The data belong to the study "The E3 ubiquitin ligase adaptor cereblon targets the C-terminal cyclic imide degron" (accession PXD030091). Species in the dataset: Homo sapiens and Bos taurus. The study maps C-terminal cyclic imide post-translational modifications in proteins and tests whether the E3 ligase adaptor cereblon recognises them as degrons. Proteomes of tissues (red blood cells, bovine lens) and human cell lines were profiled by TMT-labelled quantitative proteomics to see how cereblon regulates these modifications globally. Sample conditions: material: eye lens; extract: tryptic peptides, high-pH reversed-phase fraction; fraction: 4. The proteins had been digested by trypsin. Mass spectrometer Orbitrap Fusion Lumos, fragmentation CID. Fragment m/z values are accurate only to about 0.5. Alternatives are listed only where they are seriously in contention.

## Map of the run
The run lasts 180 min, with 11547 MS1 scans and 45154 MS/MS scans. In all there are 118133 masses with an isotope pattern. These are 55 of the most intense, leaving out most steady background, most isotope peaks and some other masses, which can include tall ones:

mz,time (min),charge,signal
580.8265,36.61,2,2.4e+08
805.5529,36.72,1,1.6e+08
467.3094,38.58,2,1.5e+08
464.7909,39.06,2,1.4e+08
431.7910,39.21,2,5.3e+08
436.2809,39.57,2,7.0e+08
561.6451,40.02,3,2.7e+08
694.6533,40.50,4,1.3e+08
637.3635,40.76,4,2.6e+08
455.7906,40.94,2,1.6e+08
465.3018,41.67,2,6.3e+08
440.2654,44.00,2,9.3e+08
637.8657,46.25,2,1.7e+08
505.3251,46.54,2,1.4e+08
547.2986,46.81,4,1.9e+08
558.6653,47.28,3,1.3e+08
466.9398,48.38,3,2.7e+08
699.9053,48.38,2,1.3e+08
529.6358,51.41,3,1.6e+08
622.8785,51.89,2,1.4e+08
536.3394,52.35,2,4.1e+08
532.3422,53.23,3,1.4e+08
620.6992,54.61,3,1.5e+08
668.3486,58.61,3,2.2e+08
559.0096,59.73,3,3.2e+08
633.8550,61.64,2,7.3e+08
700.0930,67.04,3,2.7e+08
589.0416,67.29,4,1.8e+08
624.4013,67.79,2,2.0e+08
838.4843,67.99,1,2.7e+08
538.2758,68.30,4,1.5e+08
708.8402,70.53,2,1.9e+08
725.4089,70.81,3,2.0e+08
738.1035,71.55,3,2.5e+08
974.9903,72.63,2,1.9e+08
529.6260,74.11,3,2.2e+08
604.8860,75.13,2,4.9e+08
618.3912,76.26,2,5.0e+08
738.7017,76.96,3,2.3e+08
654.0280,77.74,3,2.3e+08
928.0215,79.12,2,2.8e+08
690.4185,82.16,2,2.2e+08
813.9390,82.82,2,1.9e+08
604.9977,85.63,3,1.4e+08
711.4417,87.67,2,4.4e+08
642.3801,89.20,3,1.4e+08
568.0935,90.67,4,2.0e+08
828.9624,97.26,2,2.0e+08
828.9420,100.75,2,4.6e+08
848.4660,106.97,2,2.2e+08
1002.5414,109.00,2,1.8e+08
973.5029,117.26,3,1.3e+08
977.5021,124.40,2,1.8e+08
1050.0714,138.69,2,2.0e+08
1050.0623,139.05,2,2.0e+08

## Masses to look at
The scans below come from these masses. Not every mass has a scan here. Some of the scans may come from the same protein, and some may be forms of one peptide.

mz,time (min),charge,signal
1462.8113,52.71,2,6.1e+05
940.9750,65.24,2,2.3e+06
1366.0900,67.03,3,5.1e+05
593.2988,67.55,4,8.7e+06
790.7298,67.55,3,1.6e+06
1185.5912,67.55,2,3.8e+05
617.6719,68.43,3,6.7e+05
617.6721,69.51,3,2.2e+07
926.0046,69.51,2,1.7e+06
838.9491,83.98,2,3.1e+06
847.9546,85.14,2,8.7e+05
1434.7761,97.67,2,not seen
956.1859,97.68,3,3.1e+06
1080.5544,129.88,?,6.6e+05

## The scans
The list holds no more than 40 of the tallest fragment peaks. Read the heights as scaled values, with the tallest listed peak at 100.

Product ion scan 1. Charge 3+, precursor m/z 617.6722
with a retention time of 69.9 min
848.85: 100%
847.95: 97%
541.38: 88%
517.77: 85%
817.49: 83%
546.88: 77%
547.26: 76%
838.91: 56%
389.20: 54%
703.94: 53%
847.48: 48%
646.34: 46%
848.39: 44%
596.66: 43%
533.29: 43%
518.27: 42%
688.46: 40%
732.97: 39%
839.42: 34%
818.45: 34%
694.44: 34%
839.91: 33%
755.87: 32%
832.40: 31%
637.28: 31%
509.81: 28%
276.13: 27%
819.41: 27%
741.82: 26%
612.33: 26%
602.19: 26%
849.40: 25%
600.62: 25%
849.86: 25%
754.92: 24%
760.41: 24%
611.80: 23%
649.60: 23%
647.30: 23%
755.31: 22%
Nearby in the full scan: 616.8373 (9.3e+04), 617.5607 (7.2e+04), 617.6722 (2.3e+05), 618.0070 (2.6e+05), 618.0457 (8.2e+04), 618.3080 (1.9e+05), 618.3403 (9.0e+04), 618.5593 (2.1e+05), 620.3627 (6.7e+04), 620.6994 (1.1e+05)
Ions assigned: y6 2+ = 389.20; y8 2+ = 517.77; y12 2+ = 754.92; b3 = 541.38; b4 = 688.46; b5 = 817.49; b12 2+ = 838.91; p-H2O 3+ = 611.80; b5 isotope = 818.45
Best hit: [TMT6plex]-LVVFEQENFQGRR
Est. probability: 99%
Other candidates: none
Source protein: Beta-crystallin B1 (CRYBB1, P07318)

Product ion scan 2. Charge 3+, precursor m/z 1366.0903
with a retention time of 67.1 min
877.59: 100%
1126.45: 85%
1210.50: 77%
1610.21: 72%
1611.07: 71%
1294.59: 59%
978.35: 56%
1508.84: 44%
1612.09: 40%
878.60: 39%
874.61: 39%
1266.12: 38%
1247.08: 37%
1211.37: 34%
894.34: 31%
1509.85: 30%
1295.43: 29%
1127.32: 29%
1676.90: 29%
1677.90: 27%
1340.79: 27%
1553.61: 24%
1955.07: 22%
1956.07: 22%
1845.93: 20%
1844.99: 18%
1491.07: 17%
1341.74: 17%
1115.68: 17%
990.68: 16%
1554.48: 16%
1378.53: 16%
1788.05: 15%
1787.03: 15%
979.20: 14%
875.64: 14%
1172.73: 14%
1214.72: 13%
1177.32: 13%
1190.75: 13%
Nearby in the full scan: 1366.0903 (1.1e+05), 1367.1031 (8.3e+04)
Ions assigned: y6 = 877.59; y7 = 990.68; y9 = 1190.75; y13 = 1787.03; y13 2+ = 894.34; y15 = 1955.07; y15 2+ = 978.35; y18 2+ = 1126.45; y20 2+ = 1210.50; y22 2+ = 1294.59; y24 2+ = 1378.53; y27 2+ = 1491.07; y35 3+ = 1214.72; y36 3+ = 1247.08; b8 = 874.61; b11 = 1115.68; b14 = 1340.79; b16 = 1508.84; b18 = 1676.90; b20 = 1844.99; b31 2+ = 1553.61; b32 2+ = 1610.21; b12 or y9-H2O = 1172.73; y37 3+ or b28-H2O 2+ = 1266.12; b8 isotope = 875.64; y6 isotope = 878.60; b14 isotope = 1341.74; b16 isotope = 1509.85; b18 isotope = 1677.90; y13 isotope = 1788.05; b20 isotope = 1845.93; y15 isotope = 1956.07
Best hit: [TMT6plex]-AGPPPGPAPGSGPAPAPAPAPAQPAPAAK[TMT6plex]AELPPGSYK[TMT6plex] with an M+1 precursor
Est. probability: 65%
Other candidates: [TMT6plex]-AGPPPGPAPGSGPAPAPAPAPAQ[Deamidated]PAPAAK[TMT6plex]AELPPGSYK[TMT6plex] (prob. 15%)
Source protein: Beta-crystallin B1 (CRYBB1, P07318)

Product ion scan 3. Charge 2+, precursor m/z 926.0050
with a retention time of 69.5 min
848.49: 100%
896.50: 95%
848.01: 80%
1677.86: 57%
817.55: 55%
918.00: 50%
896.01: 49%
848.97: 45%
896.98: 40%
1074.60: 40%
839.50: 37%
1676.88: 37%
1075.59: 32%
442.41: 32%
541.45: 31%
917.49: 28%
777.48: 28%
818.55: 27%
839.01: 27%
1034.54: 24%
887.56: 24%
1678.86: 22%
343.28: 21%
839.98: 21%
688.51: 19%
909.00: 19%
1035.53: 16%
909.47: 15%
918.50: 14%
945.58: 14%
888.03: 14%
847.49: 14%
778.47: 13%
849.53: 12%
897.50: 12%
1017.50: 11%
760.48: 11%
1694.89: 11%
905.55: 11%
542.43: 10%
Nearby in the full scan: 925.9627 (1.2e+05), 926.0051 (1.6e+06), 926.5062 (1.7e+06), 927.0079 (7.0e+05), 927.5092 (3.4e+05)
Same neutral mass as scan 1, at another charge and at about the same time. Shared peaks include that scan's b3, b4, b5 and b12 2+.
Ions assigned: y6 = 777.48; y8 = 1034.54; b1 = 343.28; b2 = 442.41; b3 = 541.45; b4 = 688.51; b5 = 817.55; b6 = 945.58; b7 = 1074.60; b12 = 1676.88; b12 2+ = 839.01; y6-NH3 = 760.48; y8-NH3 = 1017.50; b3 isotope = 542.43; y6 isotope = 778.47; b5 isotope = 818.55; y8 isotope = 1035.53; b7 isotope = 1075.59
Best hit: [TMT6plex]-LVVFEQENFQGRR
Est. probability: 99%
Other candidates: none
Source protein: Beta-crystallin B1 (CRYBB1, P07318)

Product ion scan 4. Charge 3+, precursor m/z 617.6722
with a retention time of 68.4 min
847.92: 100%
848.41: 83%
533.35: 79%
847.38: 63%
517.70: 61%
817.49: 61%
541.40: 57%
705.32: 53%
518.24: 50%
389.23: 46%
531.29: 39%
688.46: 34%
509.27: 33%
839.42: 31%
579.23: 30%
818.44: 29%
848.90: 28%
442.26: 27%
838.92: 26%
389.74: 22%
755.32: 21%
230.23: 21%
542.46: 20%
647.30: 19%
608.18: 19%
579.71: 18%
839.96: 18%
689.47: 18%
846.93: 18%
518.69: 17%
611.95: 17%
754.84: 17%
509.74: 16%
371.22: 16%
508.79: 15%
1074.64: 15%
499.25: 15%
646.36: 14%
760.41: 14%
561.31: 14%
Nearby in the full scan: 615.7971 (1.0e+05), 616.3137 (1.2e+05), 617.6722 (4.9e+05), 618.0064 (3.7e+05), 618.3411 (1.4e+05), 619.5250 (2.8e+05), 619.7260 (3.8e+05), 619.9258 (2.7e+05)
Same precursor as scan 1, but 2 min earlier. Recurring here: scan 1's b3, b4, b5, y6 2+, y8 2+ and y12 2+.
Ions assigned: y6 2+ = 389.23; y8 2+ = 517.70; y11 2+ = 705.32; y12 2+ = 755.32; b2 = 442.26; b3 = 541.40; b4 = 688.46; b5 = 817.49; b7 = 1074.64; b12 2+ = 839.42; y3-NH3 = 371.22; y4-NH3 = 499.25; y5-NH3 = 646.36; y8-H2O 2+ = 508.79; p-H2O 3+ = 611.95; b3 isotope = 542.46; b4 isotope = 689.47; b5 isotope = 818.44
Best hit: [TMT6plex]-LVVFEQENFQGRR
Est. probability: 99%
Other candidates: none
Source protein: Beta-crystallin B1 (CRYBB1, P07318)

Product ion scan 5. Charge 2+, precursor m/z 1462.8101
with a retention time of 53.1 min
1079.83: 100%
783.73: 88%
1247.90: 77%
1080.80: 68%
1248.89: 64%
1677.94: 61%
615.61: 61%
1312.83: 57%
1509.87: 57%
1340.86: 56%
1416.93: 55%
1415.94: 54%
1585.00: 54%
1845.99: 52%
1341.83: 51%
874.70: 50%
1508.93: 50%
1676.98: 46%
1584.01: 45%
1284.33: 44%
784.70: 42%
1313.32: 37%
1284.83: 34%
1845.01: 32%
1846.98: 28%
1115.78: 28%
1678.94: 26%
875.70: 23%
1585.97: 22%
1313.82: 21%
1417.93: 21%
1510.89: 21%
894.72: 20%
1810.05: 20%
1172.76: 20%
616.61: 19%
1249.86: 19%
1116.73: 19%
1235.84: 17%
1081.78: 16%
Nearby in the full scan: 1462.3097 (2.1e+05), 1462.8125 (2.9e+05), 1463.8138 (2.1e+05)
Ions assigned: y4 = 615.61; y6 = 783.73; y9 = 1079.83; y11 = 1247.90; y13 = 1415.94; y15 = 1584.01; b8 = 874.70; b11 = 1115.78; b12 = 1172.76; b14 = 1340.86; b16 = 1508.93; b18 = 1676.98; b20 = 1845.01; y7-NH3 = 894.72; y4 isotope = 616.61; y6 isotope = 784.70; b8 isotope = 875.70; y9 isotope = 1080.80; b11 isotope = 1116.73; y11 isotope = 1248.89; b14 isotope = 1341.83; y13 isotope = 1416.93; b16 isotope = 1509.87; y15 isotope = 1585.00
Best hit: [TMT6plex]-AGPPPGPAPGSGPAPAPAPAPAQPAPAAK[TMT6plex] with an M+1 precursor
Est. probability: 80%
Other candidates: [TMT6plex]-AGPPPGPAPGSGPAPAPAPAPAQ[Deamidated]PAPAAK[TMT6plex] (prob. 5%)
Source protein: Beta-crystallin B1 (CRYBB1, P07318)

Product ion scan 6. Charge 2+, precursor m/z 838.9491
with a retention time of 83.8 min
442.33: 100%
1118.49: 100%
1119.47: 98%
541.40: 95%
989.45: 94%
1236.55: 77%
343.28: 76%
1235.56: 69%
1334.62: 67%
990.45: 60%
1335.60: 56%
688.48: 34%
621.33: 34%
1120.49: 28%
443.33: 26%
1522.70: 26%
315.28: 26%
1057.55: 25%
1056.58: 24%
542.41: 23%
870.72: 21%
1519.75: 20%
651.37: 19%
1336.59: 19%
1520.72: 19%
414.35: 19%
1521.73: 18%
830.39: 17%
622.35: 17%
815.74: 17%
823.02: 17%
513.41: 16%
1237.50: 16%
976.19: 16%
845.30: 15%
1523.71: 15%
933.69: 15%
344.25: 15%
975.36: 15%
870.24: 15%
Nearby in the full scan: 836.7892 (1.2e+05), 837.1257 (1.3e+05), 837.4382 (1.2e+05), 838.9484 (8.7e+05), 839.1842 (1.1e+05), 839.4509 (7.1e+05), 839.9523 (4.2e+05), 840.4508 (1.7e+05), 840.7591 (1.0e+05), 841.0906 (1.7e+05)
Ions assigned: y5 = 621.33; y8 = 989.45; y10 = 1235.56; y11 = 1334.62; b1 = 343.28; b2 = 442.33; b3 = 541.40; b4 = 688.48; b7 = 1056.58; a1 = 315.28; a2 = 414.35; a3 = 513.41; b2 isotope = 443.33; b3 isotope = 542.41; y5 isotope = 622.35; y8 isotope = 990.45; y11 isotope = 1335.60
Best hit: [TMT6plex]-LVVFEQE[Dehydrated]NFQGR
Est. probability: 20%
Other candidates: [TMT6plex]-LVVFE[Dehydrated]QENFQGR (prob. 20%)
Source protein: Beta-crystallin B1 (CRYBB1, P07318), if the peptide is right

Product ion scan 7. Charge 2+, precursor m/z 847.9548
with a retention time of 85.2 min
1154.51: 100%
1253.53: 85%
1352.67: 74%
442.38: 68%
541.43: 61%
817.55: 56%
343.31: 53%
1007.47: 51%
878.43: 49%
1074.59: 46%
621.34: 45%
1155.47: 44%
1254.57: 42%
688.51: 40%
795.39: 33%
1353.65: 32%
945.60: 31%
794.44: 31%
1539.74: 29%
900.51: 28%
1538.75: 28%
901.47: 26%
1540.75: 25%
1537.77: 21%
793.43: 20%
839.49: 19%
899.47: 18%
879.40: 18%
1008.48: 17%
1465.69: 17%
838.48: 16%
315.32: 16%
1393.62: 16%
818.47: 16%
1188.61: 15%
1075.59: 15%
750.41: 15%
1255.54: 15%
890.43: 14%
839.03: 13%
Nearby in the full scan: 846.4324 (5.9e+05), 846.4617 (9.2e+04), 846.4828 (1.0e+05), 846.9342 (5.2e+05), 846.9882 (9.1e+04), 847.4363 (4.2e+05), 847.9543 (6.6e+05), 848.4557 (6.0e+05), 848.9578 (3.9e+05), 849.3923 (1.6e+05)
Against scan 1, the neutral mass is about 156.10 Da lighter. The peaks in common include that scan's b3, b4 and b5.
Ions assigned: y5 = 621.34; y6 = 750.41; y7 = 878.43; y8 = 1007.47; y9 = 1154.51; y10 = 1253.53; y11 = 1352.67; b1 = 343.31; b2 = 442.38; b3 = 541.43; b4 = 688.51; b5 = 817.55; b6 = 945.60; b7 = 1074.59; b8 = 1188.61; a1 = 315.32; p-H2O 2+ = 839.03; b5 isotope = 818.47; y7 isotope = 879.40; y8 isotope = 1008.48; b7 isotope = 1075.59; y9 isotope = 1155.47; y10 isotope = 1254.57; y11 isotope = 1353.65
Best hit: [TMT6plex]-LVVFEQENFQGR
Est. probability: 99%
Other candidates: none
Source protein: Beta-crystallin B1 (CRYBB1, P07318)

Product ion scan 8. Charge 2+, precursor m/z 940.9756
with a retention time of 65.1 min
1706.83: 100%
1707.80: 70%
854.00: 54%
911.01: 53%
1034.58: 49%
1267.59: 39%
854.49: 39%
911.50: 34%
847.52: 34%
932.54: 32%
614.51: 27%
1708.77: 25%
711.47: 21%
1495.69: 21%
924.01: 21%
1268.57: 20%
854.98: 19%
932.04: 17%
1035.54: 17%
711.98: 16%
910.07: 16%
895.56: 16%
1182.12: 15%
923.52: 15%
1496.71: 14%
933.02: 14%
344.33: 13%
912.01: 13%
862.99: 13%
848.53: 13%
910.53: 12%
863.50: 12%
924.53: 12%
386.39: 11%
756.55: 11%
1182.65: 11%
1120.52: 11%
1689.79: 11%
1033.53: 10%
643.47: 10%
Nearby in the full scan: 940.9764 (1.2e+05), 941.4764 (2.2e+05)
Ions assigned: y7 = 847.52; y9 = 1033.53; y10 = 1120.52; y11 = 1267.59; y13 = 1495.69; b1 = 386.39; b3 = 614.51; b5 = 848.53; b7 = 1034.58; b10 2+ = 711.47; b13 = 1706.83; b13 2+ = 854.00; b13-NH3 = 1689.79; p-H2O 2+ = 932.04; b7 isotope = 1035.54; y11 isotope = 1268.57; y13 isotope = 1496.71; b13 isotope = 1707.80
Best hit: [TMT6plex]-RVEFSGEC[Carbamidomethyl]LNLGDR
Est. probability: 99%
Other candidates: none
Source protein: Beta-crystallin B1 (CRYBB1, P07318)

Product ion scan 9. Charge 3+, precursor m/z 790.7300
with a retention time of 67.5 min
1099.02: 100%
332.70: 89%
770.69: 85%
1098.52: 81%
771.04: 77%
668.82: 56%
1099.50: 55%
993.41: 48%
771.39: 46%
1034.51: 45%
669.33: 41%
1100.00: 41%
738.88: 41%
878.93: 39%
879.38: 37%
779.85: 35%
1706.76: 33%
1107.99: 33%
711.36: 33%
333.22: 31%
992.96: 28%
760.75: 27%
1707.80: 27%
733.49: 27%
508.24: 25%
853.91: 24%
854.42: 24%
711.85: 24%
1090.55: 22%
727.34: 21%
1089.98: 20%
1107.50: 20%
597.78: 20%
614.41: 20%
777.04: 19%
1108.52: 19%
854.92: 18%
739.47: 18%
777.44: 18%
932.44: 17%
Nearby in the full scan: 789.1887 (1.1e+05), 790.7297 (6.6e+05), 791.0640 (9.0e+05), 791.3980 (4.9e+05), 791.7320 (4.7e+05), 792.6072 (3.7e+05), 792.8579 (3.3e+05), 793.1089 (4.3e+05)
Relative to scan 8, this peptide measures about 489.23 Da heavier. Recurring here: that scan's b3, b7, b10 2+, b13 and b13 2+.
Ions assigned: y4 = 508.24; y5 2+ = 332.70; y11 2+ = 668.82; y12 2+ = 733.49; y15 2+ = 878.93; y17 2+ = 993.41; b3 = 614.41; b7 = 1034.51; b8 2+ = 597.78; b10 2+ = 711.36; b13 = 1706.76; b13 2+ = 853.91; b17 2+ = 1099.02; y8-NH3 or b14 2+ = 932.44; b17-NH3 2+ or b17-H2O 2+ = 1089.98; b13 isotope = 1707.80
Best hit: [TMT6plex]-RVEFSGEC[Carbamidomethyl]LNLGDRGFER
Est. probability: 99%
Other candidates: none
Source protein: Beta-crystallin B1 (CRYBB1, P07318)

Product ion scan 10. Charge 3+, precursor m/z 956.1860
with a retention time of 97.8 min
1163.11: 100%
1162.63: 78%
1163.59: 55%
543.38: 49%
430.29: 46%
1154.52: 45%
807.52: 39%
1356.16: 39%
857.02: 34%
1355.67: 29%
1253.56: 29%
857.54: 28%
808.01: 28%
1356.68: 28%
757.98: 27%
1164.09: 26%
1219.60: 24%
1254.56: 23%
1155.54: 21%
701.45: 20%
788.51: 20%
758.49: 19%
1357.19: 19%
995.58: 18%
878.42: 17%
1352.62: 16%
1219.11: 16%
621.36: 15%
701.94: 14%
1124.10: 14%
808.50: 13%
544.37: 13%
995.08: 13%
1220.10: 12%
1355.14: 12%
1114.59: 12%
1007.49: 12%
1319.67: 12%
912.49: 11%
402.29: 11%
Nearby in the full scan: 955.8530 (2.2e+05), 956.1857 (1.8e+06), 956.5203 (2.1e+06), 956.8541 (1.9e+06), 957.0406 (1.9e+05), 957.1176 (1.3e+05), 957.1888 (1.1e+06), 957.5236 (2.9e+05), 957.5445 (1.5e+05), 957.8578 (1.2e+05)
Relative to scan 7, this peptide measures about 1171.64 Da heavier. Recurring here: scan 7's y5, y7, y8, y9, y10 and y11.
Ions assigned: y5 = 621.36; y7 = 878.42; y8 = 1007.49; y9 = 1154.52; y10 = 1253.56; y11 = 1352.62; y13 2+ = 912.49; y18 2+ = 1163.11; y19 2+ = 1219.60; b2 = 430.29; b3 = 543.38; b9 2+ = 701.45; b10 2+ = 757.98; b11 2+ = 807.52; b12 2+ = 857.02; b14 2+ = 995.58; b16 2+ = 1124.10; a2 = 402.29; b3 isotope = 544.37; y9 isotope = 1155.54; y10 isotope = 1254.56
Best hit: [TMT6plex]-AELPPGSYK[TMT6plex]LVVFEQENFQGR
Est. probability: 99%
Other candidates: none
Source protein: Beta-crystallin B1 (CRYBB1, P07318)

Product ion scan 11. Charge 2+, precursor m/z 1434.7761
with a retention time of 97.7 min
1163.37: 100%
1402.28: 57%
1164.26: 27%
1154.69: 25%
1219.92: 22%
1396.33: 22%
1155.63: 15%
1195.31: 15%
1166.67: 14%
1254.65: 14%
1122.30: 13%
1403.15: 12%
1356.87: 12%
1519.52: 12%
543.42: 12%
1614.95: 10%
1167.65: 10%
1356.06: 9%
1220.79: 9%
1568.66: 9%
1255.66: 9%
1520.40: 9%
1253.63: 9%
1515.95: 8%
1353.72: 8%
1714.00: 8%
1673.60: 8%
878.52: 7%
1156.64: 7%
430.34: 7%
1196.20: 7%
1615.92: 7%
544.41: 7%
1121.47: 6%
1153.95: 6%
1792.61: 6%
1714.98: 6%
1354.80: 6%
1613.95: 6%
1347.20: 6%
Ions assigned: y10 = 1254.65; y11 = 1353.72; y18 2+ = 1163.37; y19 2+ = 1219.92; b2 = 430.34; b3 = 543.42; b11 = 1613.95; b20 2+ = 1347.20; y10 isotope = 1255.66; y11 isotope = 1354.80
Best hit: [TMT6plex]-AELPPGSYK[TMT6plex]LVVFEQEN[Deamidated]FQGR with an M+1 precursor
Est. probability: 30%
Other candidates: [TMT6plex]-AELPPGSYK[TMT6plex]LVVFEQENFQGR with an M+2 precursor (prob. 30%); [TMT6plex]-AELPPGSYK[TMT6plex]LVVFEQ[Deamidated]ENFQGR with an M+1 precursor (prob. 15%); [TMT6plex]-AELPPGSYK[TMT6plex]LVVFEQENFQ[Deamidated]GR with an M+1 precursor (prob. 10%)
Source protein: Beta-crystallin B1 (CRYBB1, P07318)

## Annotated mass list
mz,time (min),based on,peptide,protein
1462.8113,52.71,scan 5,[TMT6plex]-AGPPPGPAPGSGPAPAPAPAPAQPAPAAK[TMT6plex] with an M+1 precursor (uncertain),CRYBB1
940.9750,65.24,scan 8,[TMT6plex]-RVEFSGEC[Carbamidomethyl]LNLGDR,CRYBB1
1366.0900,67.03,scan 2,[TMT6plex]-AGPPPGPAPGSGPAPAPAPAPAQPAPAAK[TMT6plex]AELPPGSYK[TMT6plex] with an M+1 precursor (uncertain),CRYBB1
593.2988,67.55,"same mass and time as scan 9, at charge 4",[TMT6plex]-RVEFSGEC[Carbamidomethyl]LNLGDRGFER,CRYBB1
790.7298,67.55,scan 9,[TMT6plex]-RVEFSGEC[Carbamidomethyl]LNLGDRGFER,CRYBB1
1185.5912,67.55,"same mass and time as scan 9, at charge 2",[TMT6plex]-RVEFSGEC[Carbamidomethyl]LNLGDRGFER,CRYBB1
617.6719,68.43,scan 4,[TMT6plex]-LVVFEQENFQGRR,CRYBB1
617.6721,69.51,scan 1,[TMT6plex]-LVVFEQENFQGRR,CRYBB1
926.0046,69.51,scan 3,[TMT6plex]-LVVFEQENFQGRR,CRYBB1
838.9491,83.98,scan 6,[TMT6plex]-LVVFEQE[Dehydrated]NFQGR (only a guess),"CRYBB1, if the peptide is right"
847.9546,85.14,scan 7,[TMT6plex]-LVVFEQENFQGR,CRYBB1
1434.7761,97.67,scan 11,[TMT6plex]-AELPPGSYK[TMT6plex]LVVFEQEN[Deamidated]FQGR with an M+1 precursor (uncertain),CRYBB1
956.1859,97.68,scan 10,[TMT6plex]-AELPPGSYK[TMT6plex]LVVFEQENFQGR,CRYBB1
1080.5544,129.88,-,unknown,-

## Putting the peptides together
- Scans 1, 2, 3, 4, 5, 7, 8, 9, 10 and 11: 7 peptides of Beta-crystallin B1 (CRYBB1, P07318). These scans cover residues 24-91 of its 253 residues. Scan 6 may belong here too.